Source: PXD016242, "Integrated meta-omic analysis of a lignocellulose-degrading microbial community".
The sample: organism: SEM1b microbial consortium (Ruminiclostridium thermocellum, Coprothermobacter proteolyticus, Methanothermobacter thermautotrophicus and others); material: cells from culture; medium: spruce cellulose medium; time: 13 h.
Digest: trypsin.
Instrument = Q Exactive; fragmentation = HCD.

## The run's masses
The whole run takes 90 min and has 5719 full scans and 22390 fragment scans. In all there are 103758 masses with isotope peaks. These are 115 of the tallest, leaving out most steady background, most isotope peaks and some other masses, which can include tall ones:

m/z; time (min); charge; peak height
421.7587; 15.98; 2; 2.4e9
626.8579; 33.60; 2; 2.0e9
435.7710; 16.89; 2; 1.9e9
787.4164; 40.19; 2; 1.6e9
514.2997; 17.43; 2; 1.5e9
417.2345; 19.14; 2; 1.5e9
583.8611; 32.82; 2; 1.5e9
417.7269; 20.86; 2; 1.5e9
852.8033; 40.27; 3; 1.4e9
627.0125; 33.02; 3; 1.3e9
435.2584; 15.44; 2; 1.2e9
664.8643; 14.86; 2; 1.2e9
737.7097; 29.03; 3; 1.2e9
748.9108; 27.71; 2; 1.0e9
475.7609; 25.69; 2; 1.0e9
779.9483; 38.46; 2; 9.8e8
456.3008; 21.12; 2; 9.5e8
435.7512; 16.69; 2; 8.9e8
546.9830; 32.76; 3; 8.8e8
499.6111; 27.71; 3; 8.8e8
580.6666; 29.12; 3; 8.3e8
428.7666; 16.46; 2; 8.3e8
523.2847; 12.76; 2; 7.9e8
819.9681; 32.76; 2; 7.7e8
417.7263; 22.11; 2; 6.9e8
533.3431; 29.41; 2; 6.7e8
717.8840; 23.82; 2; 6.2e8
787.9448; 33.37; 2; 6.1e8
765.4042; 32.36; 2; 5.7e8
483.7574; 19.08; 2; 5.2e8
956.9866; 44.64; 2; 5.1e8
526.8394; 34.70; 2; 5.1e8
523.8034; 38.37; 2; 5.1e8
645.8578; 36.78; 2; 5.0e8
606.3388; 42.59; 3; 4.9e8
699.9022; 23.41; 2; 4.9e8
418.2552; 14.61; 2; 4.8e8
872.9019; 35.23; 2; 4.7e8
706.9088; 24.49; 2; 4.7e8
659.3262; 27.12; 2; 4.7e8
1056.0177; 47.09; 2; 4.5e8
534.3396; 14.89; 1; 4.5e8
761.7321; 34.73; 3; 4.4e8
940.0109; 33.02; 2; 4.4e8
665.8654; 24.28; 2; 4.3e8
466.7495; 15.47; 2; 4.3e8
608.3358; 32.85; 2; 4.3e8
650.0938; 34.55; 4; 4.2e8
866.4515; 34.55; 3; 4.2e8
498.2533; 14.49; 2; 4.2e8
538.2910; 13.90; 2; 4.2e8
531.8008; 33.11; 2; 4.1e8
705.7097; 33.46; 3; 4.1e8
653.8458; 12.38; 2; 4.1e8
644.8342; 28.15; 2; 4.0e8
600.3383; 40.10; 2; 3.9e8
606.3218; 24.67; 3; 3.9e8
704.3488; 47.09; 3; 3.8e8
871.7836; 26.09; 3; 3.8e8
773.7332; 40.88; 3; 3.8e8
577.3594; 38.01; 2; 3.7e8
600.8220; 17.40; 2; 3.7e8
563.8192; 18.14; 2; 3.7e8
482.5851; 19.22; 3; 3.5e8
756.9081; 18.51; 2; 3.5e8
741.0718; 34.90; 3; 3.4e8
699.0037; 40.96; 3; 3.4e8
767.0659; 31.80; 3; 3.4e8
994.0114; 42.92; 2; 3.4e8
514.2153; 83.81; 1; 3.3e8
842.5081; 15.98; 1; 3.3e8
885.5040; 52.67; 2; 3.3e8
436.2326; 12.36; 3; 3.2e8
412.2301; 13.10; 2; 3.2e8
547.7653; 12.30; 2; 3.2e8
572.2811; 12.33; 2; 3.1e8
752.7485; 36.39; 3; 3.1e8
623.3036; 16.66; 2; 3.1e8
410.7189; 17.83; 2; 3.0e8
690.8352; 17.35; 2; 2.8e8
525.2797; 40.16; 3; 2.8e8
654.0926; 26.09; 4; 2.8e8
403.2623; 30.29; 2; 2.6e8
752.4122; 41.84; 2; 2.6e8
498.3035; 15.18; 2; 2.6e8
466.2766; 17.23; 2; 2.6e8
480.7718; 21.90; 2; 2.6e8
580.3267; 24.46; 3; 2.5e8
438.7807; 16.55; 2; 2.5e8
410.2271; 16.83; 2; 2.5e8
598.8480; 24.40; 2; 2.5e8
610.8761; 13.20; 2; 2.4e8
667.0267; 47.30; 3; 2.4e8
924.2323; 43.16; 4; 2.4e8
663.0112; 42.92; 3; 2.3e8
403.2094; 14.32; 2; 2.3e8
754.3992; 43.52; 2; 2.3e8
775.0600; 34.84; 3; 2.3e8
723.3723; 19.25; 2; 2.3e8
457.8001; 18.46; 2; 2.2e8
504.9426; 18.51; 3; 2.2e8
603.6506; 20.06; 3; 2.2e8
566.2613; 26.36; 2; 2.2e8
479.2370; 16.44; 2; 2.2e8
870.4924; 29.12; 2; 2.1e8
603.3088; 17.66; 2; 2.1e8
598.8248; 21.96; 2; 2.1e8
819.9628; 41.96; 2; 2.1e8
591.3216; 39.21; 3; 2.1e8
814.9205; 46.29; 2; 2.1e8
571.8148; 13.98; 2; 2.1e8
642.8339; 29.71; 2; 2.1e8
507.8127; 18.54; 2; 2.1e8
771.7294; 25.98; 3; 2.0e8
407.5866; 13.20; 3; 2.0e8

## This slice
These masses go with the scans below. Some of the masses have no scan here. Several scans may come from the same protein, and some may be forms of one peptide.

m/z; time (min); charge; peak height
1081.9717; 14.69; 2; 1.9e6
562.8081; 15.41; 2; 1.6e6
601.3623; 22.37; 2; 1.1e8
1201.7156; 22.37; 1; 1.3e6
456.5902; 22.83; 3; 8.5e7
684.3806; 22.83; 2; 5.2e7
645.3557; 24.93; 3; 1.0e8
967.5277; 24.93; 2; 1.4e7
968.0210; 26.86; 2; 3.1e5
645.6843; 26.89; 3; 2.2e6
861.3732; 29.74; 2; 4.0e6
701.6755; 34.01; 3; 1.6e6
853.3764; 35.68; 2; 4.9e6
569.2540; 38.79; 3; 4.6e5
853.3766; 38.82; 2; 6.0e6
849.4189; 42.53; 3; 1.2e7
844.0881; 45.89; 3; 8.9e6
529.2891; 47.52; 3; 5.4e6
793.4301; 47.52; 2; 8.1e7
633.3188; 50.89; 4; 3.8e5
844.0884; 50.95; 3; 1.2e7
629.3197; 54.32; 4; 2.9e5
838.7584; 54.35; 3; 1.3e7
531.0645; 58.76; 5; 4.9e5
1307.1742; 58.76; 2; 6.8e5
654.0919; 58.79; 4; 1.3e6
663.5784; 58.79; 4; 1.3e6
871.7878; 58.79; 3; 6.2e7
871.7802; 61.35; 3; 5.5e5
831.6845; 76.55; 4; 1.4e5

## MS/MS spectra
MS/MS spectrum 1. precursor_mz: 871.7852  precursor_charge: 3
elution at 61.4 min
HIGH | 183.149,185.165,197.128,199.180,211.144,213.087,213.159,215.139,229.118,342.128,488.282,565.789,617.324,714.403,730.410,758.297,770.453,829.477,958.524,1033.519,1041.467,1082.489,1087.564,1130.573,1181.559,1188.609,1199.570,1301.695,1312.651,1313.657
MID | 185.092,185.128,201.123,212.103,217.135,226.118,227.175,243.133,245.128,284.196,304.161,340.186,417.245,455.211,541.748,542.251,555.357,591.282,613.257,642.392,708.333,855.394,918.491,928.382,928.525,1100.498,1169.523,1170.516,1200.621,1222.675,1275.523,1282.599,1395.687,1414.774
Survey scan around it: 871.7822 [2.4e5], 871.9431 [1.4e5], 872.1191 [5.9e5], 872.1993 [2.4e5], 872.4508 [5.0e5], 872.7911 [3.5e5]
Top hit: VVHGGEEFTGSVLITEEVIEALER (99%)
From: Acetate kinase (ackA, B5Y7W0, Coprothermobacter proteolyticus)
Annotated peaks: 185.128 -> int(AL), 185.165 -> int(VL-CO), 197.128 -> int(IT-H2O), 199.180 -> int(LI-CO), 201.123 -> int(EV-CO), 213.159 -> int(VL), 215.139 -> int(IT), 227.175 -> int(LI), 229.118 -> int(EV), 243.133 -> int(IE), 304.161 -> y2, 417.245 -> y3, 488.282 -> y4, 541.748 -> b11-H2O++, 542.251 -> b11-H2O++ isotope, 591.282 -> b12-H2O++, 617.324 -> y5, 708.333 -> b7, 730.410 -> y6, 829.477 -> y7, 855.394 -> b8, 958.524 -> y8, 1082.489 -> b11-H2O, 1087.564 -> y9, 1100.498 -> b11, 1130.573 -> y21-H2O++, 1181.559 -> b12-H2O, 1188.609 -> y10, 1199.570 -> b12, 1301.695 -> y11, 1312.651 -> b13, 1313.657 -> b13 isotope, 1414.774 -> y12

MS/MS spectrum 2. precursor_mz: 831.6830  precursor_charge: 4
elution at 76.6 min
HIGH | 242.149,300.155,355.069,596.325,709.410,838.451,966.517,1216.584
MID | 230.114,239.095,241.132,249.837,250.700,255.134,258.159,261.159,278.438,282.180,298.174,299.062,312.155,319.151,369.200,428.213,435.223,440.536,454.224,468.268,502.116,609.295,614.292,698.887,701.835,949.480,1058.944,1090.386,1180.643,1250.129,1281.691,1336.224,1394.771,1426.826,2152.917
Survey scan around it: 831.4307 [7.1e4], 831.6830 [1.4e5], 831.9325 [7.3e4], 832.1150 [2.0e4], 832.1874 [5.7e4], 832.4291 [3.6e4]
Top hit: DALQWVLN[Deamidated]TLTSHEYGVITTLQEIGAVGHR via the M+1 peak (75%) or DALQWVLNTLTSHEYGVITTLQEIGAVGHR via the M+2 peak (15%)
The 1 Da shift has two readings: isotope or deamidation.
From: Acetate kinase (ackA, B5Y7W0, Coprothermobacter proteolyticus)
Annotated peaks for the leading candidate: 242.149 -> int(LQ), 300.155 -> b3, 369.200 -> y3, 428.213 -> b4, 468.268 -> y4, 596.325 -> y6, 614.292 -> b5, 709.410 -> y7, 838.451 -> y8, 949.480 -> y9-NH3, 966.517 -> y9, 1180.643 -> y11, 1281.691 -> y12, 1394.771 -> y13

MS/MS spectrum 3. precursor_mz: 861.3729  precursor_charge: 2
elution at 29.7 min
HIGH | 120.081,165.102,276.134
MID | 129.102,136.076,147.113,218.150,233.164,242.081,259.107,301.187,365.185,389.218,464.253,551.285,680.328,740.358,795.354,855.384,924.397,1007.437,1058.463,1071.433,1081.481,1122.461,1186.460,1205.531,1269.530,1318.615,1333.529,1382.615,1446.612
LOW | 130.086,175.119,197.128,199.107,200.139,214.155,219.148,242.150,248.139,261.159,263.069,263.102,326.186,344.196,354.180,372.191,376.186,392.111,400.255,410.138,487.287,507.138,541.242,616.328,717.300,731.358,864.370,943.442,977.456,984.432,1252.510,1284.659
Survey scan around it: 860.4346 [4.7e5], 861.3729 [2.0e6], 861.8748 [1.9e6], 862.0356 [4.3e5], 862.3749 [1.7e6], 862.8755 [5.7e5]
Top hit: FQLFDM[Oxidation]EDESVM[Oxidation]AK (99%)
From: Acetate kinase (ackA, B5Y7W0, Coprothermobacter proteolyticus)
Annotated peaks: 120.081 -> F immonium, 129.102 -> y1-H2O, 130.086 -> y1-NH3, 147.113 -> y1, 200.139 -> y2-H2O, 214.155 -> int(QL-CO), 218.150 -> y2, 233.164 -> int(LF-CO), 242.150 -> int(QL), 248.139 -> a2, 259.107 -> b2-NH3, 261.159 -> int(LF), 263.069 -> int(DM[Oxidation]), 263.102 -> int(FD), 276.134 -> b2, 301.187 -> y3-CH4SO, 365.185 -> y3, 372.191 -> b3-NH3, 376.186 -> int(LFD), 389.218 -> b3, 392.111 -> int(DM[Oxidation]E), 400.255 -> y4-CH4SO, 410.138 -> int(FDM[Oxidation]), 464.253 -> y4, 487.287 -> y5-CH4SO, 507.138 -> int(DM[Oxidation]ED), 551.285 -> y5, 616.328 -> y6-CH4SO, 680.328 -> y6, 731.358 -> y7-CH4SO, 795.354 -> y7, 924.397 -> y8, 1007.437 -> y9-CH4SO, 1071.433 -> y9, 1122.461 -> y10-CH4SO, 1186.460 -> y10, 1269.530 -> y11-CH4SO, 1333.529 -> y11, 1382.615 -> y12-CH4SO, 1446.612 -> y12

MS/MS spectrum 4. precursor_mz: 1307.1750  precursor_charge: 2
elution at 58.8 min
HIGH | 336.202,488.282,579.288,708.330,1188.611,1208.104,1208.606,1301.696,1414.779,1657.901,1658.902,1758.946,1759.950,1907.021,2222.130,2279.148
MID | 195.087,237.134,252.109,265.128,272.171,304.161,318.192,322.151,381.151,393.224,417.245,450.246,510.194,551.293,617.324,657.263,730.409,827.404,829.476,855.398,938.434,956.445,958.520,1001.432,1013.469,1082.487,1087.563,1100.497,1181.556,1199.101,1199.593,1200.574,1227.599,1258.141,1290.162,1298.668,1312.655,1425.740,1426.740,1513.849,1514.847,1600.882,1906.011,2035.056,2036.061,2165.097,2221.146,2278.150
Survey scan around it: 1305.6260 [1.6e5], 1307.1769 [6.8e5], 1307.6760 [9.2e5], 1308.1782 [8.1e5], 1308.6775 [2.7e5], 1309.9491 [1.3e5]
Same neutral mass as scan 1, in a different charge state, but 3 min earlier. Recurring here: scan 1's y5, y6, y7, y8, y9, y10, y11 and y12.
Top hit: VVHGGEEFTGSVLITEEVIEALER (99%)
From: Acetate kinase (ackA, B5Y7W0, Coprothermobacter proteolyticus)
Annotated peaks: 195.087 -> int(HG), 237.134 -> int(VH), 252.109 -> int(HGG), 304.161 -> y2, 318.192 -> b3-H2O, 336.202 -> b3, 381.151 -> int(HGGE), 393.224 -> b4, 417.245 -> y3, 450.246 -> b5, 488.282 -> y4, 551.293 -> a6, 579.288 -> b6, 617.324 -> y5, 708.330 -> b7, 730.409 -> y6, 827.404 -> a8, 829.476 -> y7, 855.398 -> b8, 938.434 -> b9-H2O, 956.445 -> b9, 958.520 -> y8, 1013.469 -> b10, 1082.487 -> b11-H2O, 1087.563 -> y9, 1100.497 -> b11, 1181.556 -> b12-H2O, 1188.611 -> y10, 1199.101 -> y22-H2O++, 1199.593 -> y22-H2O++ isotope, 1208.104 -> y22++, 1298.668 -> parent-NH3++, 1301.696 -> y11, 1312.655 -> b13, 1414.779 -> y12, 1425.740 -> b14, 1426.740 -> b14 isotope, 1513.849 -> y13, 1514.847 -> y13 isotope, 1600.882 -> y14, 1657.901 -> y15, 1658.902 -> y15 isotope, 1758.946 -> y16, 1759.950 -> y16 isotope, 1906.011 -> y17, 1907.021 -> y17 isotope, 2035.056 -> y18, 2036.061 -> y18 isotope, 2278.150 -> y21

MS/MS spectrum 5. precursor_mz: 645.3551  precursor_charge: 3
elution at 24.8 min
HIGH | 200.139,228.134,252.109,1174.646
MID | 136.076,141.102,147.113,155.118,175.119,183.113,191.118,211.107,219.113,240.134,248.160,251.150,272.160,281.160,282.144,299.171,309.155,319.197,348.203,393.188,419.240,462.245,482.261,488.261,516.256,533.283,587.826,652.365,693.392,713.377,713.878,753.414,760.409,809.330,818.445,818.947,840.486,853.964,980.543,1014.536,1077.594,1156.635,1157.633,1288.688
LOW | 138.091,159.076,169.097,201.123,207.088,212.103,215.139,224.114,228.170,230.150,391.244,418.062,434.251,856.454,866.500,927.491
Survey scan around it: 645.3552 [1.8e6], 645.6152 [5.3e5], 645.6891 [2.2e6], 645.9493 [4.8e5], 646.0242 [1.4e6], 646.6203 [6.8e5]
Top hit: NLAPLHNPPNLTGIYATK (99%)
From: Acetate kinase (ackA, B5Y7W0, Coprothermobacter proteolyticus)
Annotated peaks: 136.076 -> Y immonium, 141.102 -> int(AP-CO), 147.113 -> y1, 159.076 -> int(TG), 169.097 -> int(AP), 200.139 -> a2, 211.107 -> b2-NH3, 212.103 -> int(NP), 215.139 -> int(LT), 224.114 -> int(HN-CO), 228.134 -> b2, 230.150 -> y2-H2O, 248.160 -> y2, 251.150 -> int(LH), 252.109 -> int(HN), 272.160 -> int(LTG), 281.160 -> b3-H2O, 282.144 -> b3-NH3, 299.171 -> b3, 309.155 -> int(NPP), 319.197 -> y3, 348.203 -> int(PLH), 419.240 -> int(APLH), 462.245 -> int(PLHN), 482.261 -> y4, 587.826 -> y11++, 652.365 -> y6, 713.377 -> y13++, 713.878 -> y13++ isotope, 753.414 -> y7, 760.409 -> b7, 818.445 -> y15++, 818.947 -> y15++ isotope, 853.964 -> y16++, 866.500 -> y8, 980.543 -> y9, 1077.594 -> y10, 1156.635 -> y11-H2O, 1157.633 -> y11-H2O isotope, 1174.646 -> y11, 1288.688 -> y12

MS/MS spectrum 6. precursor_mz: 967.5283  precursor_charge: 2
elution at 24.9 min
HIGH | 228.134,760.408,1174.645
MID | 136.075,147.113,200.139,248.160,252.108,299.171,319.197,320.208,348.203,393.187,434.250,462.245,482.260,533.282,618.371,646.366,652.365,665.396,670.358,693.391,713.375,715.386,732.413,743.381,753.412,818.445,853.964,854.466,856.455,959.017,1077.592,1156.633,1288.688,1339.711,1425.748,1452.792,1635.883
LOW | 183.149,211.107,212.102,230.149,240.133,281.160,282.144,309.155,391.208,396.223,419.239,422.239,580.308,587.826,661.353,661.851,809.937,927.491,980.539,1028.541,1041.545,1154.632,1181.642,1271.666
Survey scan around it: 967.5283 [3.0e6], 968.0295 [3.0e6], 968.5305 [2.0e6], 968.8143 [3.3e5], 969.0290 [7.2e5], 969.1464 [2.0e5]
The same neutral mass as scan 5, at another charge and at about the same time. Recurring here: that scan's y9, y10, y11, y11++, y12, y13++, y15++ and y16++.
Top hit: NLAPLHNPPNLTGIYATK (99%)
From: Acetate kinase (ackA, B5Y7W0, Coprothermobacter proteolyticus)
Annotated peaks: 136.075 -> Y immonium, 147.113 -> y1, 200.139 -> a2, 211.107 -> b2-NH3, 212.102 -> int(NP), 228.134 -> b2, 230.149 -> y2-H2O, 248.160 -> y2, 252.108 -> int(HN), 281.160 -> b3-H2O, 282.144 -> b3-NH3, 299.171 -> b3, 309.155 -> int(NPP), 319.197 -> y3, 348.203 -> int(PLH), 396.223 -> b4, 419.239 -> int(APLH), 422.239 -> int(PPNL), 462.245 -> int(PLHN), 482.260 -> y4, 580.308 -> int(PPNLTG), 587.826 -> y11++, 618.371 -> a6, 646.366 -> b6, 652.365 -> y6, 661.353 -> b13-H2O++, 661.851 -> b13-NH3++, 670.358 -> b13++, 713.375 -> y13++, 732.413 -> a7, 743.381 -> b7-NH3, 753.412 -> y7, 760.408 -> b7, 809.937 -> y15-NH3++, 818.445 -> y15++, 853.964 -> y16++, 854.466 -> y16++ isotope, 959.017 -> parent-NH3++, 980.539 -> y9, 1077.592 -> y10, 1156.633 -> y11-H2O, 1174.645 -> y11, 1181.642 -> b11, 1271.666 -> y12-NH3, 1288.688 -> y12, 1339.711 -> b13, 1425.748 -> y13, 1452.792 -> b14, 1635.883 -> y15

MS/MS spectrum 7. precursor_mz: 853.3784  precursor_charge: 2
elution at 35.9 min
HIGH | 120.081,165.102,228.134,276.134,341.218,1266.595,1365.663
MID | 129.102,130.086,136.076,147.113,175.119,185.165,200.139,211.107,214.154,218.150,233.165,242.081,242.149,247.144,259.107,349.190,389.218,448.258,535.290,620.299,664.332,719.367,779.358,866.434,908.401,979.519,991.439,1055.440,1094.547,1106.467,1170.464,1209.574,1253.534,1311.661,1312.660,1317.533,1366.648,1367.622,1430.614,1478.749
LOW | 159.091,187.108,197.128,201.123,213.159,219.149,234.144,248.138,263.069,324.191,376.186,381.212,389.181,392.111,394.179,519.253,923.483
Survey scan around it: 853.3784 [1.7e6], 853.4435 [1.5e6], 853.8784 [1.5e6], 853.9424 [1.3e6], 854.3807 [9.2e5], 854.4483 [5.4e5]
Compared with scan 3, this peptide measures about 15.99 Da lighter. Recurring here: scan 3's b2, b3, y1 and y2. Moved by the same mass: that scan's y3 to 349.190, y4 to 448.258, y5 to 535.290, y6 to 664.332, y7 to 779.358.
Top hit: FQLFDM[Oxidation]EDESVMAK (99%)
From: Acetate kinase (ackA, B5Y7W0, Coprothermobacter proteolyticus)
Annotated peaks: 120.081 -> F immonium, 129.102 -> y1-H2O, 130.086 -> y1-NH3, 147.113 -> y1, 200.139 -> y2-H2O, 201.123 -> y2-NH3, 218.150 -> y2, 248.138 -> a2, 259.107 -> b2-NH3, 276.134 -> b2, 349.190 -> y3, 376.186 -> int(LFD), 389.181 -> int(SVMA), 389.218 -> b3, 392.111 -> int(DM[Oxidation]E), 448.258 -> y4, 535.290 -> y5, 664.332 -> y6, 779.358 -> y7, 908.401 -> y8, 991.439 -> y9-CH4SO, 1055.440 -> y9, 1106.467 -> y10-CH4SO, 1170.464 -> y10, 1253.534 -> y11-CH4SO, 1317.533 -> y11, 1430.614 -> y12
Probable co-eluting peptide: VQLVGDDLFVTNTER, 2+, precursor 853.44. Ions: 175.119 -> y1, 228.134 -> b2, 341.218 -> b3, 519.253 -> y4, 620.299 -> y5, 719.367 -> y6, 866.434 -> y7, 979.519 -> y8, 1094.547 -> y9, 1209.574 -> y10, 1266.595 -> y11, 1365.663 -> y12, 1478.749 -> y13

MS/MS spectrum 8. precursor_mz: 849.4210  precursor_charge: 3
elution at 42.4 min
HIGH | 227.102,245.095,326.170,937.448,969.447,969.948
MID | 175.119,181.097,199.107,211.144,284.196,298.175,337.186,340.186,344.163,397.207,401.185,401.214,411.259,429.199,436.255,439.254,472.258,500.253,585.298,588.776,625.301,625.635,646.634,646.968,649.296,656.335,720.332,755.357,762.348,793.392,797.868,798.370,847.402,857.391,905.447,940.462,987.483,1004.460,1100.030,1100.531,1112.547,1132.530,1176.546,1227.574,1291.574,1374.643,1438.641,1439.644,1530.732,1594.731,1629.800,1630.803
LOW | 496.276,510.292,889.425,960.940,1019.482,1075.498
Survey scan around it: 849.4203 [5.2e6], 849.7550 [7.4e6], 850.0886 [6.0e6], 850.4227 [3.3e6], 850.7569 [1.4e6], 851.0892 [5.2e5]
Top hit: AVLPEVPM[Oxidation]VGVFDTAFHATM[Oxidation]PER (99%)
From: Acetate kinase (ackA, B5Y7W0, Coprothermobacter proteolyticus)
Annotated peaks: 175.119 -> y1, 284.196 -> b3, 326.170 -> int(PEV), 340.186 -> int(LPE), 344.163 -> int(VPM[Oxidation]), 401.185 -> int(PM[Oxidation]VG), 401.214 -> y3, 429.199 -> y7++, 439.254 -> int(VLPE), 500.253 -> int(PM[Oxidation]VGV), 510.292 -> b5, 585.298 -> y5-CH4SO, 588.776 -> y10++, 649.296 -> y5, 656.335 -> y6-CH4SO, 720.332 -> y6, 793.392 -> y7-CH4SO, 797.868 -> y14++, 798.370 -> y14++ isotope, 847.402 -> y15++, 857.391 -> y7, 937.448 -> y17-CH4SO++, 940.462 -> y8-CH4SO, 960.940 -> y17-NH3++, 969.447 -> y17++, 969.948 -> y17++ isotope, 1004.460 -> y8, 1075.498 -> y9, 1112.547 -> y10-CH4SO, 1176.546 -> y10, 1227.574 -> y11-CH4SO, 1291.574 -> y11, 1374.643 -> y12-CH4SO, 1438.641 -> y12, 1439.644 -> y12 isotope, 1530.732 -> y14-CH4SO, 1594.731 -> y14, 1629.800 -> y15-CH4SO, 1630.803 -> y15-CH4SO isotope

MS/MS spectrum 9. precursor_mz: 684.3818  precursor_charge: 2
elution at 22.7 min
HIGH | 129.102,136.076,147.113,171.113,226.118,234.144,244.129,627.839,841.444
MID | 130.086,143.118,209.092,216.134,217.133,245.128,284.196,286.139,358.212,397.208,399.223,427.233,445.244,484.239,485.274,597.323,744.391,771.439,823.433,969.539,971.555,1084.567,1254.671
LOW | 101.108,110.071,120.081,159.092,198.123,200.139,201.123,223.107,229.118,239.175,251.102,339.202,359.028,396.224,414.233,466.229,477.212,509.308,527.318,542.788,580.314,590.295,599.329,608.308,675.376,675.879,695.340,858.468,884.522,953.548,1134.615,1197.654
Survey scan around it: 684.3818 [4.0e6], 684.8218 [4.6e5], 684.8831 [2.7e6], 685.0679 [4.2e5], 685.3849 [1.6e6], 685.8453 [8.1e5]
Top hit: IGLDKPFLSYSK (99%)
From: Acetate kinase (ackA, B5Y7W0, Coprothermobacter proteolyticus)
Annotated peaks: 101.108 -> K immonium, 120.081 -> F immonium, 129.102 -> y1-H2O, 130.086 -> y1-NH3, 136.076 -> Y immonium, 143.118 -> a2, 147.113 -> y1, 171.113 -> b2, 201.123 -> int(LS), 216.134 -> y2-H2O, 217.133 -> int(PF-CO), 223.107 -> int(SY-CO), 229.118 -> int(LD), 234.144 -> y2, 244.129 -> int(DK), 245.128 -> int(PF), 251.102 -> int(SY), 284.196 -> b3, 286.139 -> int(GLD), 358.212 -> int(PFL), 397.208 -> y3, 399.223 -> b4, 414.233 -> int(GLDK), 445.244 -> int(PFLS), 466.229 -> y4-H2O, 484.239 -> y4, 485.274 -> y8++, 509.308 -> b5-H2O, 527.318 -> b5, 542.788 -> y9++, 597.323 -> y5, 599.329 -> y10++, 608.308 -> int(PFLSY), 627.839 -> y11++, 675.376 -> parent-H2O++, 675.879 -> parent-H2O++ isotope, 695.340 -> int(PFLSYS), 744.391 -> y6, 771.439 -> b7, 823.433 -> y7-H2O, 841.444 -> y7, 884.522 -> b8, 953.548 -> b9-H2O, 969.539 -> y8, 971.555 -> b9, 1084.567 -> y9, 1134.615 -> b10, 1197.654 -> y10, 1254.671 -> y11

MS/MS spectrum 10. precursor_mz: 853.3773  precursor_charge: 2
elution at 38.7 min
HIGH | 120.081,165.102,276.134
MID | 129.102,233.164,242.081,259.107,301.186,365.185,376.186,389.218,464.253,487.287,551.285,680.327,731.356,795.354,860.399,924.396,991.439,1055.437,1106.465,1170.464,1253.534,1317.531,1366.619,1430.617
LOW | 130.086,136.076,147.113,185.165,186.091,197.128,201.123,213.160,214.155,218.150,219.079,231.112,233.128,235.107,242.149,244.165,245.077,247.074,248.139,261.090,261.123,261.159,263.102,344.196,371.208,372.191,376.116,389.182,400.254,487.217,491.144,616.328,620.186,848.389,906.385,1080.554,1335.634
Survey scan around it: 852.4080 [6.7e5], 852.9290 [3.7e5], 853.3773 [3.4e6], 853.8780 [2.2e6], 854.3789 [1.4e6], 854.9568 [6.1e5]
Same precursor as scan 7, but 3 min later. A modification may sit on another residue here, which would move the fragments between the two sites. Shared peaks include scan 7's b2, b3, y1, y2, y9, y10, y11 and y12.
Top hit: FQLFDMEDESVM[Oxidation]AK (99%)
From: Acetate kinase (ackA, B5Y7W0, Coprothermobacter proteolyticus)
Annotated peaks: 120.081 -> F immonium, 129.102 -> y1-H2O, 130.086 -> y1-NH3, 147.113 -> y1, 201.123 -> y2-NH3, 214.155 -> int(QL-CO), 218.150 -> y2, 219.079 -> int(M[Oxidation]A), 233.164 -> int(LF-CO), 235.107 -> int(FD-CO), 242.149 -> int(QL), 245.077 -> int(ED), 247.074 -> int(DM), 248.139 -> a2, 259.107 -> b2-NH3, 261.090 -> int(ME), 261.159 -> int(LF), 263.102 -> int(FD), 276.134 -> b2, 301.186 -> y3-CH4SO, 365.185 -> y3, 371.208 -> b3-H2O, 372.191 -> b3-NH3, 376.116 -> int(DME), 376.186 -> int(LFD), 389.218 -> b3, 400.254 -> y4-CH4SO, 464.253 -> y4, 487.287 -> y5-CH4SO, 491.144 -> int(DMED), 551.285 -> y5, 616.328 -> y6-CH4SO, 680.327 -> y6, 731.356 -> y7-CH4SO, 795.354 -> y7, 860.399 -> y8-CH4SO, 906.385 -> y8-H2O, 924.396 -> y8, 991.439 -> y9-CH4SO, 1055.437 -> y9, 1106.465 -> y10-CH4SO, 1170.464 -> y10, 1253.534 -> y11-CH4SO, 1317.531 -> y11, 1366.619 -> y12-CH4SO, 1430.617 -> y12

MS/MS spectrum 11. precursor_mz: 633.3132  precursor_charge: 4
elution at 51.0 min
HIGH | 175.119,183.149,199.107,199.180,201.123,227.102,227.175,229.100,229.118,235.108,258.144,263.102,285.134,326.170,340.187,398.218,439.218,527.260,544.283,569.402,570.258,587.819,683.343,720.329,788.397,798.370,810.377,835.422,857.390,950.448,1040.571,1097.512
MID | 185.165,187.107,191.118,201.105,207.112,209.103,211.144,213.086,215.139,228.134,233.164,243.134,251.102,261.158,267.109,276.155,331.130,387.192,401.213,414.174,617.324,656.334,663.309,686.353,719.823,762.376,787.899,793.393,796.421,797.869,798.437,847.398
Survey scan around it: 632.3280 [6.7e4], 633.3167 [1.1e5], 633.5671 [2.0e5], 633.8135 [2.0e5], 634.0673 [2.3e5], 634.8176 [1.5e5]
Relative to scan 8, the neutral mass is about 16.02 Da lighter. The peaks in common include scan 8's y1, y3, y6, y7, y14++ and y15++.
Top hit: AVLPEVPMVGVFDTAFHATM[Oxidation]PER (90%)
From: Acetate kinase (ackA, B5Y7W0, Coprothermobacter proteolyticus)
Annotated peaks: 175.119 -> y1, 401.213 -> y3, 656.334 -> y6-CH4SO, 719.823 -> y12++, 720.329 -> y6, 793.393 -> y7-CH4SO, 797.869 -> y14++, 798.370 -> y14++ isotope, 847.398 -> y15++, 857.390 -> y7

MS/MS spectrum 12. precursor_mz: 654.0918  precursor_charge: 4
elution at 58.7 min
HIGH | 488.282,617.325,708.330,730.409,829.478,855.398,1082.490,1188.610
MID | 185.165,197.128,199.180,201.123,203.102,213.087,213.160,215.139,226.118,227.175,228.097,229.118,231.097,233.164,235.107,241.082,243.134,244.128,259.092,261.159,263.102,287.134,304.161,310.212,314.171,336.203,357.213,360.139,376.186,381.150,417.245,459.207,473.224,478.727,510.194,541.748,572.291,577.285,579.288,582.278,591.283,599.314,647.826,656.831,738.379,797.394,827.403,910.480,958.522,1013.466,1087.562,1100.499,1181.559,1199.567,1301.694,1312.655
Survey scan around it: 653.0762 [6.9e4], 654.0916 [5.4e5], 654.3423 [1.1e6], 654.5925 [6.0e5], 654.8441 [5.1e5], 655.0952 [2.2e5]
Same neutral mass as scan 4, at another charge and at about the same time. Recurring here: scan 4's y4, y5, y6, y7, y8, y9, y10 and y11.
Top hit: VVHGGEEFTGSVLITEEVIEALER (99%)
From: Acetate kinase (ackA, B5Y7W0, Coprothermobacter proteolyticus)
Annotated peaks: 185.165 -> int(VL-CO), 197.128 -> int(IT-H2O), 199.180 -> int(LI-CO), 201.123 -> int(EV-CO), 203.102 -> int(TE-CO), 213.087 -> int(TE-H2O), 213.160 -> int(VL), 215.139 -> int(IT), 226.118 -> int(GSV-H2O), 227.175 -> int(LI), 229.118 -> int(EV), 231.097 -> int(TE), 241.082 -> int(EE-H2O), 243.134 -> int(IE), 244.128 -> int(GSV), 259.092 -> int(EE), 287.134 -> y2-NH3, 304.161 -> y2, 314.171 -> int(IEA), 336.203 -> b3, 357.213 -> int(GSVL), 360.139 -> int(TEE), 381.150 -> int(HGGE), 417.245 -> y3, 459.207 -> int(TEEV), 473.224 -> int(ITEE), 478.727 -> b9++, 488.282 -> y4, 541.748 -> b11-H2O++, 579.288 -> b6, 591.283 -> b12-H2O++, 599.314 -> y5-H2O, 617.325 -> y5, 647.826 -> b13-H2O++, 656.831 -> b13++, 708.330 -> b7, 730.409 -> y6, 827.403 -> a8, 829.478 -> y7, 855.398 -> b8, 958.522 -> y8, 1013.466 -> b10, 1082.490 -> b11-H2O, 1087.562 -> y9, 1100.499 -> b11, 1181.559 -> b12-H2O, 1188.610 -> y10, 1199.567 -> b12, 1301.694 -> y11, 1312.655 -> b13

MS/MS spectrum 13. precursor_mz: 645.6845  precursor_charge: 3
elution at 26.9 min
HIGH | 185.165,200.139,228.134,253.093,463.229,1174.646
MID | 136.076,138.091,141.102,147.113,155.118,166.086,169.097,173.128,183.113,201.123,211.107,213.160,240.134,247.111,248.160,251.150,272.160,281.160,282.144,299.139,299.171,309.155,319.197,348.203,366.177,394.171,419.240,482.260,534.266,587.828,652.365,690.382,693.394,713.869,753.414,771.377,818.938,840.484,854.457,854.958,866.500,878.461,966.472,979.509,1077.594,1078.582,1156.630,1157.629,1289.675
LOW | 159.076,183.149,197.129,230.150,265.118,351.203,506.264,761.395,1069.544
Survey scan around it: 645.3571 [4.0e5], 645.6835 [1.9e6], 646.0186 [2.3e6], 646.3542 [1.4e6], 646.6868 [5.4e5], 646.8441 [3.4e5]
Compared with scan 5, this peptide measures about 0.99 Da heavier. Shared peaks include scan 5's y3, y4, y6, y7, y8, y10, y11 and y11++. Moved by the same mass, divided by the ion's charge: that scan's b7 to 761.395, y12 to 1289.675, y13++ to 713.869, y15++ to 818.938, y16++ to 854.457.
Top hit: NLAPLHN[Deamidated]PPNLTGIYATK (99%)
From: Acetate kinase (ackA, B5Y7W0, Coprothermobacter proteolyticus)
Annotated peaks: 136.076 -> Y immonium, 141.102 -> int(AP-CO), 147.113 -> y1, 159.076 -> int(TG), 169.097 -> int(AP), 200.139 -> a2, 211.107 -> b2-NH3, 228.134 -> b2, 230.150 -> y2-H2O, 248.160 -> y2, 251.150 -> int(LH), 253.093 -> int(HN[Deamidated]), 272.160 -> int(LTG), 281.160 -> b3-H2O, 282.144 -> b3-NH3, 299.171 -> b3, 309.155 -> int(PPN), 319.197 -> y3, 348.203 -> int(PLH), 366.177 -> int(LHN[Deamidated]), 419.240 -> int(APLH), 463.229 -> int(PLHN[Deamidated]), 482.260 -> y4, 587.828 -> y11++, 652.365 -> y6, 713.869 -> y13++, 753.414 -> y7, 761.395 -> b7, 818.938 -> y15++, 854.457 -> y16++, 854.958 -> y16++ isotope, 866.500 -> y8, 1069.544 -> b10, 1077.594 -> y10, 1156.630 -> y11-H2O, 1157.629 -> y11-NH3, 1174.646 -> y11, 1289.675 -> y12

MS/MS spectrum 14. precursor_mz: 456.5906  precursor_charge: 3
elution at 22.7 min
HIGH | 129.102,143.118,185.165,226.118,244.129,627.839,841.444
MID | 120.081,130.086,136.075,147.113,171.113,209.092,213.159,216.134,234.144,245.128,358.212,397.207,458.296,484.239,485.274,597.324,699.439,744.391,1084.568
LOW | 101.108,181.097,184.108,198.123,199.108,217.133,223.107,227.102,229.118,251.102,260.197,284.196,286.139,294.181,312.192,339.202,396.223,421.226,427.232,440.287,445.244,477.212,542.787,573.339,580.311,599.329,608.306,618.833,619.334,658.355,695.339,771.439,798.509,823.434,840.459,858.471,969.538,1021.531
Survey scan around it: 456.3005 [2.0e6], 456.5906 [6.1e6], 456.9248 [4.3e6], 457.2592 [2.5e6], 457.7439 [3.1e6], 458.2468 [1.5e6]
Same neutral mass as scan 9, at another charge and at about the same time. Recurring here: scan 9's y6, y7, y8, y8++, y9, y9++, y10++ and y11++.
Top hit: IGLDKPFLSYSK (99%)
From: Acetate kinase (ackA, B5Y7W0, Coprothermobacter proteolyticus)
Annotated peaks: 101.108 -> K immonium, 120.081 -> F immonium, 129.102 -> y1-H2O, 130.086 -> y1-NH3, 136.075 -> Y immonium, 143.118 -> a2, 147.113 -> y1, 171.113 -> b2, 199.108 -> y3++, 216.134 -> y2-H2O, 217.133 -> int(PF-CO), 223.107 -> int(SY-CO), 229.118 -> int(LD), 234.144 -> y2, 244.129 -> int(DK), 245.128 -> int(PF), 251.102 -> int(SY), 284.196 -> b3, 286.139 -> int(GLD), 358.212 -> int(PFL), 397.207 -> y3, 421.226 -> y7++, 445.244 -> int(PFLS), 484.239 -> y4, 485.274 -> y8++, 542.787 -> y9++, 597.324 -> y5, 599.329 -> y10++, 608.306 -> int(PFLSY), 618.833 -> y11-H2O++, 619.334 -> y11-H2O++ isotope, 627.839 -> y11++, 695.339 -> int(PFLSYS), 744.391 -> y6, 771.439 -> b7, 823.434 -> y7-H2O, 841.444 -> y7, 969.538 -> y8, 1084.568 -> y9

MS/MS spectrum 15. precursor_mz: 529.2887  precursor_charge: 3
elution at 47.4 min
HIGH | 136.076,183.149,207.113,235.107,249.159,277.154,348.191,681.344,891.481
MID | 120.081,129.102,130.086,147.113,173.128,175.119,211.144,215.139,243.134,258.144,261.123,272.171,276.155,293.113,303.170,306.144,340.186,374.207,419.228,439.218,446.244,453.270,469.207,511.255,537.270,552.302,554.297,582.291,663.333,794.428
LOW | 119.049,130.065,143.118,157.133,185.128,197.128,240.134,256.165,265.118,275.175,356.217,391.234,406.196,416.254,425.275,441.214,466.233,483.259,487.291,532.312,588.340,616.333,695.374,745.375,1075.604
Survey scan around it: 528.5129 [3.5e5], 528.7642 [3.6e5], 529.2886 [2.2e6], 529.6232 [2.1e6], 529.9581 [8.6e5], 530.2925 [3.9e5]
Top hit: AYLYALPIELYEK (99%)
From: Acetate kinase (ackA, B5Y7W0, Coprothermobacter proteolyticus)
Annotated peaks: 129.102 -> y1-H2O, 130.086 -> y1-NH3, 136.076 -> Y immonium, 147.113 -> y1, 157.133 -> int(AL-CO), 183.149 -> int(LP-CO), 185.128 -> int(AL), 207.113 -> a2, 211.144 -> int(LP), 215.139 -> int(IE-CO), 235.107 -> b2, 243.134 -> int(IE), 249.159 -> int(YL-CO), 258.144 -> y2-H2O, 265.118 -> int(YE-CO), 276.155 -> y2, 277.154 -> int(YL), 293.113 -> int(YE), 340.186 -> int(PIE), 348.191 -> b3, 356.217 -> int(IEL), 406.196 -> int(ELY), 439.218 -> y3, 446.244 -> y7++, 453.270 -> int(LPIE), 483.259 -> a4, 511.255 -> b4, 552.302 -> y4, 554.297 -> a5, 582.291 -> b5, 616.333 -> int(PIELY), 663.333 -> y5-H2O, 681.344 -> y5, 695.374 -> b6, 745.375 -> int(PIELYE), 794.428 -> y6, 891.481 -> y7, 1075.604 -> y9

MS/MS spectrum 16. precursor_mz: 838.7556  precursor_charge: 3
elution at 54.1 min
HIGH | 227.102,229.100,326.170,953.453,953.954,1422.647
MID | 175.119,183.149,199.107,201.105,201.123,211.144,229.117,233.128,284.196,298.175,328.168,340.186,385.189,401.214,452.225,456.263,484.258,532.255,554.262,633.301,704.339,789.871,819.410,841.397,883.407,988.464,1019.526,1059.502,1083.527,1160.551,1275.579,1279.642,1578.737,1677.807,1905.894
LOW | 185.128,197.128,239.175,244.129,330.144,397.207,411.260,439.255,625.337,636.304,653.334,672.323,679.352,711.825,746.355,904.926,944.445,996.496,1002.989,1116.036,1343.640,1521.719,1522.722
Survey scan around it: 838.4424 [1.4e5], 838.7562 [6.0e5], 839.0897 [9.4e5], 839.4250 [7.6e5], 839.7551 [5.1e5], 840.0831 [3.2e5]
Compared with scan 11, the neutral mass is about 15.98 Da lighter. Recurring here: scan 11's y1 and y3. Moved by the same mass, divided by the ion's charge: scan 11's y6 to 704.339, y7 to 841.397, y12++ to 711.825, y14++ to 789.871.
Top hit: AVLPEVPMVGVFDTAFHATMPER (99%)
From: Acetate kinase (ackA, B5Y7W0, Coprothermobacter proteolyticus)
Annotated peaks: 175.119 -> y1, 284.196 -> b3, 326.170 -> int(PEV), 328.168 -> int(VPM), 340.186 -> int(LPE), 385.189 -> int(PMVG), 401.214 -> y3, 439.255 -> int(VLPE), 484.258 -> int(PMVGV), 532.255 -> y4, 554.262 -> int(PEVPM), 633.301 -> y5, 653.334 -> int(PEVPMV), 704.339 -> y6, 711.825 -> y12++, 789.871 -> y14++, 841.397 -> y7, 904.926 -> y16++, 944.445 -> y17-H2O++, 953.453 -> y17++, 953.954 -> y17++ isotope, 988.464 -> y8, 1002.989 -> y18++, 1059.502 -> y9, 1116.036 -> y20++, 1160.551 -> y10, 1275.579 -> y11, 1422.647 -> y12, 1521.719 -> y13, 1522.722 -> y13 isotope, 1578.737 -> y14, 1677.807 -> y15, 1905.894 -> y17

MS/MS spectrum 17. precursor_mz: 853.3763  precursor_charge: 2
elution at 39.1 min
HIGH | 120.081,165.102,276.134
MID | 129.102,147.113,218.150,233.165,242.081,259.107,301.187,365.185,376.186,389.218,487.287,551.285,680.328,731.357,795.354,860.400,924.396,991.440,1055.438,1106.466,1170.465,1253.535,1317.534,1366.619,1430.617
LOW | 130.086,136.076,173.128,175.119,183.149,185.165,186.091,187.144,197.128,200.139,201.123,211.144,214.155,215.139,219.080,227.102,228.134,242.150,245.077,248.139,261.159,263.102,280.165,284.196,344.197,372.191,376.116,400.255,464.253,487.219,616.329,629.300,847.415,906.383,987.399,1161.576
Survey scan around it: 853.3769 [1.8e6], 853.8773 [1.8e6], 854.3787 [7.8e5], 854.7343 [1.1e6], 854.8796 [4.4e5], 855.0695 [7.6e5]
The same precursor as scan 10 and at about the same time. The peaks in common include scan 10's y5, y6, y7, y8, y9, y10, y11 and y12.
Top hit: FQLFDMEDESVM[Oxidation]AK (99%)
From: Acetate kinase (ackA, B5Y7W0, Coprothermobacter proteolyticus)
Annotated peaks: 120.081 -> F immonium, 129.102 -> y1-H2O, 130.086 -> y1-NH3, 147.113 -> y1, 200.139 -> y2-H2O, 201.123 -> y2-NH3, 214.155 -> int(QL-CO), 218.150 -> y2, 219.080 -> int(M[Oxidation]A), 233.165 -> int(LF-CO), 242.150 -> int(QL), 245.077 -> int(ED), 248.139 -> a2, 259.107 -> b2-NH3, 261.159 -> int(LF), 263.102 -> int(FD), 276.134 -> b2, 301.187 -> y3-CH4SO, 365.185 -> y3, 372.191 -> b3-NH3, 376.116 -> int(DME), 376.186 -> int(LFD), 389.218 -> b3, 400.255 -> y4-CH4SO, 464.253 -> y4, 487.287 -> y5-CH4SO, 551.285 -> y5, 616.329 -> y6-CH4SO, 680.328 -> y6, 731.357 -> y7-CH4SO, 795.354 -> y7, 860.400 -> y8-CH4SO, 906.383 -> y8-H2O, 924.396 -> y8, 991.440 -> y9-CH4SO, 1055.438 -> y9, 1106.466 -> y10-CH4SO, 1170.465 -> y10, 1253.535 -> y11-CH4SO, 1317.534 -> y11, 1366.619 -> y12-CH4SO, 1430.617 -> y12

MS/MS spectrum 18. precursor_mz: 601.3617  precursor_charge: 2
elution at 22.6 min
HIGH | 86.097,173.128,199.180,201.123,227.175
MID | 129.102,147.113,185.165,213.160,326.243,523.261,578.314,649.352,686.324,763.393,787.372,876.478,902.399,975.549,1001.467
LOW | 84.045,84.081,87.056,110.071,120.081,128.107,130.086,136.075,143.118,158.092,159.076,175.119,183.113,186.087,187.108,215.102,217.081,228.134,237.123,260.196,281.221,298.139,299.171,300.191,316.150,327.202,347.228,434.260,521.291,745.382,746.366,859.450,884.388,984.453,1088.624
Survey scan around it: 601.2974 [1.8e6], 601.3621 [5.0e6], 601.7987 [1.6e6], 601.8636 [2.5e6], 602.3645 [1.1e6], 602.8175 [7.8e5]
Top hit: ILVLNAGSSSLK (99%)
From: Acetate kinase (ackA, B5Y7W0, Coprothermobacter proteolyticus)
Annotated peaks: 84.081 -> K-NH3 immonium, 86.097 -> L/I immonium, 87.056 -> N immonium, 129.102 -> y1-H2O, 130.086 -> y1-NH3, 147.113 -> y1, 158.092 -> int(NA-CO), 173.128 -> int(SL-CO), 183.113 -> int(SL-H2O), 185.165 -> int(LV-CO), 186.087 -> int(NA), 199.180 -> a2, 201.123 -> int(SL), 213.160 -> int(LV), 227.175 -> b2, 228.134 -> int(LN), 260.196 -> y2, 299.171 -> int(LNA), 326.243 -> b3, 327.202 -> int(VLN), 347.228 -> y3, 434.260 -> y4, 521.291 -> y5, 578.314 -> y6, 649.352 -> y7, 745.382 -> y8-H2O, 746.366 -> y8-NH3, 763.393 -> y8, 859.450 -> y9-NH3, 876.478 -> y9, 975.549 -> y10, 1088.624 -> y11

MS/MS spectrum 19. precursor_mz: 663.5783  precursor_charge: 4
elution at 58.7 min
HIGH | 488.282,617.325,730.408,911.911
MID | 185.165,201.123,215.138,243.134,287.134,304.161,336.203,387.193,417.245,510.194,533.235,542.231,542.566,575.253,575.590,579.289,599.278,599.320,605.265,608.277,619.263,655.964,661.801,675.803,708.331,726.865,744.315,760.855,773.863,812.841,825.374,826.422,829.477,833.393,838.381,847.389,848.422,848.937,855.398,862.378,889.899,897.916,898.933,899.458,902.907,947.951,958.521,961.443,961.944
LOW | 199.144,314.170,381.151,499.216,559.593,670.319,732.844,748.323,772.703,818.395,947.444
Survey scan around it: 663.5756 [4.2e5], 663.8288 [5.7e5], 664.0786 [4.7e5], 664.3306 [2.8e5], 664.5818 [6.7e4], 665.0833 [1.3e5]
Against scan 12, this peptide measures about 37.95 Da heavier. Shared peaks include that scan's b8, y2, y3, y4, y5, y6, y7 and y8.
Top hit: VVHGGEEFTGSVLITEEVIEALER with a calcium ion in place of two protons (+37.947 Da) (unlocalised) (90%)
From: Acetate kinase (ackA, B5Y7W0, Coprothermobacter proteolyticus)
Annotated peaks: 199.144 -> b2, 215.138 -> int(IT), 243.134 -> int(IE), 287.134 -> y2-NH3, 304.161 -> y2, 314.170 -> int(IEA), 336.203 -> b3, 381.151 -> int(HGGE), 417.245 -> y3, 488.282 -> y4, 579.289 -> b6, 599.320 -> y5-H2O, 605.265 -> y10-NH3++, 617.325 -> y5, 670.319 -> y11++, 708.331 -> b7, 726.865 -> y12++, 730.408 -> y6, 818.395 -> y22+++, 829.477 -> y7, 838.381 -> b16-H2O++, 847.389 -> b16++, 848.422 -> y15++, 855.398 -> b8, 902.907 -> b17-H2O++, 911.911 -> b17++, 958.521 -> y8, 961.443 -> b18++, 961.944 -> b18++ isotope

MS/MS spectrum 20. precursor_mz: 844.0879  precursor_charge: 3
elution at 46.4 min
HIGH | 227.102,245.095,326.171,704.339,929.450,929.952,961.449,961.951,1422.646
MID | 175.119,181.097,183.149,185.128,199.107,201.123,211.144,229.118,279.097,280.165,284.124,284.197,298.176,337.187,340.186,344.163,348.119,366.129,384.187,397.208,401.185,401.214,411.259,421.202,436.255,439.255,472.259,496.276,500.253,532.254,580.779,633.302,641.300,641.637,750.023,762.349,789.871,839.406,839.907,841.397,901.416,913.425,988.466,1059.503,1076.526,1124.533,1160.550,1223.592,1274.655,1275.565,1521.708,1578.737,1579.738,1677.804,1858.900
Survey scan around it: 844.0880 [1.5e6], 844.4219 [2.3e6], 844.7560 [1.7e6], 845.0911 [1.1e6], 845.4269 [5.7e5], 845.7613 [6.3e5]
Compared with scan 8, this peptide measures about 16.00 Da lighter. Shared peaks include scan 8's b3, y1 and y3. Moved by the same mass, divided by the ion's charge: that scan's y5 to 633.302, y6 to 704.339, y7 to 841.397, y7++ to 421.202, y8 to 988.466.
Top hit: AVLPEVPM[Oxidation]VGVFDTAFHATMPER (99%)
From: Acetate kinase (ackA, B5Y7W0, Coprothermobacter proteolyticus)
Annotated peaks: 175.119 -> y1, 284.197 -> b3, 326.171 -> int(PEV), 340.186 -> int(LPE), 344.163 -> y6-NH3++, 384.187 -> y3-NH3, 401.185 -> int(PM[Oxidation]VG), 401.214 -> y3, 421.202 -> y7++, 439.255 -> int(VLPE), 500.253 -> int(PM[Oxidation]VGV), 532.254 -> y4, 580.779 -> y10++, 633.302 -> y5, 704.339 -> y6, 789.871 -> y14++, 839.406 -> y15++, 839.907 -> y15++ isotope, 841.397 -> y7, 929.450 -> y17-CH4SO++, 929.952 -> y17-CH4SO++ isotope, 961.449 -> y17++, 961.951 -> y17++ isotope, 988.466 -> y8, 1059.503 -> y9, 1160.550 -> y10, 1422.646 -> y12, 1521.708 -> y13, 1578.737 -> y14, 1579.738 -> y14 isotope, 1677.804 -> y15

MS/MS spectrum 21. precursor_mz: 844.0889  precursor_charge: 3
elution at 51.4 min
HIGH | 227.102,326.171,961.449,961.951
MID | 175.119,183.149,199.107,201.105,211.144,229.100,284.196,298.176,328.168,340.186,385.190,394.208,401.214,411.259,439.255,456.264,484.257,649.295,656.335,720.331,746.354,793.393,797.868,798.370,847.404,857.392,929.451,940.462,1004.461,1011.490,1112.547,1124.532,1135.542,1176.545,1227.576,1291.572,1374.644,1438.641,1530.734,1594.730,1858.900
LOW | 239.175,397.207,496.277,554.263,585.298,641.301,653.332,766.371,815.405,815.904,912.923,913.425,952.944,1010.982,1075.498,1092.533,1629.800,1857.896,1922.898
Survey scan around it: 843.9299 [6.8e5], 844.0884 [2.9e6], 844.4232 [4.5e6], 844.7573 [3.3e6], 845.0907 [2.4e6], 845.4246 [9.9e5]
The same precursor as scan 20, but 5 min later. A modification may sit on another residue here, which would move the fragments between the two sites. Recurring here: scan 20's b3, y1, y3 and y17++.
Top hit: AVLPEVPMVGVFDTAFHATM[Oxidation]PER (99%)
From: Acetate kinase (ackA, B5Y7W0, Coprothermobacter proteolyticus)
Annotated peaks: 175.119 -> y1, 284.196 -> b3, 326.171 -> int(PEV), 328.168 -> int(VPM), 340.186 -> int(LPE), 385.190 -> int(PMVG), 401.214 -> y3, 439.255 -> int(VLPE), 484.257 -> int(PMVGV), 554.263 -> int(PEVPM), 585.298 -> y5-CH4SO, 649.295 -> y5, 653.332 -> int(PEVPMV), 656.335 -> y6-CH4SO, 720.331 -> y6, 793.393 -> y7-CH4SO, 797.868 -> y14++, 798.370 -> y14++ isotope, 815.405 -> y15-CH4SO++, 815.904 -> y15-CH4SO++ isotope, 847.404 -> y15++, 857.392 -> y7, 912.923 -> y16++, 913.425 -> y16++ isotope, 929.451 -> y17-CH4SO++, 940.462 -> y8-CH4SO, 952.944 -> y17-NH3++, 961.449 -> y17++, 961.951 -> y17++ isotope, 1004.461 -> y8, 1010.982 -> y18++, 1011.490 -> y18++ isotope, 1075.498 -> y9, 1112.547 -> y10-CH4SO, 1176.545 -> y10, 1227.576 -> y11-CH4SO, 1291.572 -> y11, 1374.644 -> y12-CH4SO, 1438.641 -> y12, 1530.734 -> y14-CH4SO, 1594.730 -> y14, 1629.800 -> y15-CH4SO, 1857.896 -> y17-CH4SO, 1858.900 -> y17-CH4SO isotope

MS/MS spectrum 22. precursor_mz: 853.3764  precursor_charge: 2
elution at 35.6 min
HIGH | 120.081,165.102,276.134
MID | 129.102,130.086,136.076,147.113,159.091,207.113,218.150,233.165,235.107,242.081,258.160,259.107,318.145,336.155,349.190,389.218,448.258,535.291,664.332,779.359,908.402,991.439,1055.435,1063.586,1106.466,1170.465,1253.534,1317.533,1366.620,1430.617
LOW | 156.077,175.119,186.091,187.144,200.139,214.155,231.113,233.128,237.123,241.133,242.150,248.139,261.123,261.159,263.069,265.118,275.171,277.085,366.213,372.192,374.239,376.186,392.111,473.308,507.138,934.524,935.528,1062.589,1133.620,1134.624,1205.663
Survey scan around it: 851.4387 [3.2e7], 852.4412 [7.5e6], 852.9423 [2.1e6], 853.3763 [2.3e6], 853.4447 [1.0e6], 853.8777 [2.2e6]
Same precursor as scan 17, but 3 min earlier. A modification may sit on another residue here, which would move the fragments between the two sites. Shared peaks include scan 17's b2, b3, y1, y2, y9, y10, y11 and y12.
Top hit: FQLFDM[Oxidation]EDESVMAK (99%)
From: Acetate kinase (ackA, B5Y7W0, Coprothermobacter proteolyticus)
Annotated peaks: 120.081 -> F immonium, 129.102 -> y1-H2O, 130.086 -> y1-NH3, 147.113 -> y1, 200.139 -> y2-H2O, 214.155 -> int(QL-CO), 218.150 -> y2, 233.165 -> int(LF-CO), 242.150 -> int(QL), 248.139 -> a2, 259.107 -> b2-NH3, 261.159 -> int(LF), 263.069 -> int(DM[Oxidation]), 276.134 -> b2, 277.085 -> int(M[Oxidation]E), 349.190 -> y3, 372.192 -> b3-NH3, 376.186 -> int(LFD), 389.218 -> b3, 392.111 -> int(DM[Oxidation]E), 448.258 -> y4, 507.138 -> int(DM[Oxidation]ED), 535.291 -> y5, 664.332 -> y6, 779.359 -> y7, 908.402 -> y8, 991.439 -> y9-CH4SO, 1055.435 -> y9, 1106.466 -> y10-CH4SO, 1170.465 -> y10, 1253.534 -> y11-CH4SO, 1317.533 -> y11, 1366.620 -> y12-CH4SO, 1430.617 -> y12

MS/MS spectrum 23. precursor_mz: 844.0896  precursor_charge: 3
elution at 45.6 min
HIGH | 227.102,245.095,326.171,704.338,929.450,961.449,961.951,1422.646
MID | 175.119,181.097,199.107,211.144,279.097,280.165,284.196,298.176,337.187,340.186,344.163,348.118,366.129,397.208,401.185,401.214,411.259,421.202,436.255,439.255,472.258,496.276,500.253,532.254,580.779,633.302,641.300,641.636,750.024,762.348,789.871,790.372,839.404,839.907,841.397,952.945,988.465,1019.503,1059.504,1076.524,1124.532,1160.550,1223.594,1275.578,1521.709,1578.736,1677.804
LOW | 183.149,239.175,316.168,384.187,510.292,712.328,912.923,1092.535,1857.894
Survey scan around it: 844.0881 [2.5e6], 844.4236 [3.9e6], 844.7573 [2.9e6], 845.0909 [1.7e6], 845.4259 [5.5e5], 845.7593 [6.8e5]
Same precursor as scan 21, but 6 min earlier. A modification may sit on another residue here, which would move the fragments between the two sites. Shared peaks include scan 21's b3, y1, y3, y16++ and y17++.
Top hit: AVLPEVPM[Oxidation]VGVFDTAFHATMPER (99%)
From: Acetate kinase (ackA, B5Y7W0, Coprothermobacter proteolyticus)
Annotated peaks: 175.119 -> y1, 284.196 -> b3, 326.171 -> int(PEV), 340.186 -> int(LPE), 344.163 -> y6-NH3++, 384.187 -> y3-NH3, 401.185 -> int(PM[Oxidation]VG), 401.214 -> y3, 421.202 -> y7++, 439.255 -> int(VLPE), 500.253 -> int(PM[Oxidation]VGV), 510.292 -> b5, 532.254 -> y4, 580.779 -> y10++, 633.302 -> y5, 704.338 -> y6, 789.871 -> y14++, 790.372 -> y14++ isotope, 839.404 -> y15++, 839.907 -> y15++ isotope, 841.397 -> y7, 912.923 -> y16++, 929.450 -> y17-CH4SO++, 961.449 -> y17++, 961.951 -> y17++ isotope, 988.465 -> y8, 1059.504 -> y9, 1160.550 -> y10, 1275.578 -> y11, 1422.646 -> y12, 1521.709 -> y13, 1578.736 -> y14, 1677.804 -> y15, 1857.894 -> y17-CH4SO

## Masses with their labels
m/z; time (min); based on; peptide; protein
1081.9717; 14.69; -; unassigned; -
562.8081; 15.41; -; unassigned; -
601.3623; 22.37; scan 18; ILVLNAGSSSLK; ackA
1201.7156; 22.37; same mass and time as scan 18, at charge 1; ILVLNAGSSSLK; ackA
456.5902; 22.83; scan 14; IGLDKPFLSYSK; ackA
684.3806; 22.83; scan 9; IGLDKPFLSYSK; ackA
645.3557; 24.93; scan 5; NLAPLHNPPNLTGIYATK; ackA
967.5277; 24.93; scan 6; NLAPLHNPPNLTGIYATK; ackA
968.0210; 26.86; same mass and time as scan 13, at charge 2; NLAPLHN[Deamidated]PPNLTGIYATK; ackA
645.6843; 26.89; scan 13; NLAPLHN[Deamidated]PPNLTGIYATK; ackA
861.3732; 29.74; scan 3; FQLFDM[Oxidation]EDESVM[Oxidation]AK; ackA
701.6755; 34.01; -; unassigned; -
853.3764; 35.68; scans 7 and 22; FQLFDM[Oxidation]EDESVMAK; ackA
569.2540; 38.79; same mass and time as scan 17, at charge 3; FQLFDMEDESVM[Oxidation]AK; ackA
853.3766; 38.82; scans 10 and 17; FQLFDMEDESVM[Oxidation]AK; ackA
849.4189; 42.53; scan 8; AVLPEVPM[Oxidation]VGVFDTAFHATM[Oxidation]PER; ackA
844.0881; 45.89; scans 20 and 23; AVLPEVPM[Oxidation]VGVFDTAFHATMPER; ackA
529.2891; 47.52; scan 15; AYLYALPIELYEK; ackA
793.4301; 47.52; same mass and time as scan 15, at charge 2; AYLYALPIELYEK; ackA
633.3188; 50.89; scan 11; AVLPEVPMVGVFDTAFHATM[Oxidation]PER; ackA
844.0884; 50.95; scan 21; AVLPEVPMVGVFDTAFHATM[Oxidation]PER; ackA
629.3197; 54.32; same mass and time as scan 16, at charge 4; AVLPEVPMVGVFDTAFHATMPER; ackA
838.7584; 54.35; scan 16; AVLPEVPMVGVFDTAFHATMPER; ackA
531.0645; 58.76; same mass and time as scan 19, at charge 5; VVHGGEEFTGSVLITEEVIEALER with a calcium ion in place of two protons (+37.947 Da) (unlocalised); ackA
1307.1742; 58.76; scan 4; VVHGGEEFTGSVLITEEVIEALER; ackA
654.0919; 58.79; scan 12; VVHGGEEFTGSVLITEEVIEALER; ackA
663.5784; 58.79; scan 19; VVHGGEEFTGSVLITEEVIEALER and a calcium ion in place of two protons (+37.947 Da), position not fixed by the fragments; ackA
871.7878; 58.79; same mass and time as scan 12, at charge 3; VVHGGEEFTGSVLITEEVIEALER; ackA
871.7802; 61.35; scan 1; VVHGGEEFTGSVLITEEVIEALER; ackA
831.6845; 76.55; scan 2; DALQWVLN[Deamidated]TLTSHEYGVITTLQEIGAVGHR via the M+1 peak (uncertain); ackA

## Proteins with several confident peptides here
- Scans 1, 2, 3, 4, 5, 6, 7, 8, 9, 10, 11, 12, 13, 14, 15, 16, 17, 18, 19, 20, 21, 22 and 23: 8 peptides of Acetate kinase (ackA, B5Y7W0, Coprothermobacter proteolyticus). These scans cover residues 3-28, 34-45, 62-115 and 118-171 of its 400 residues.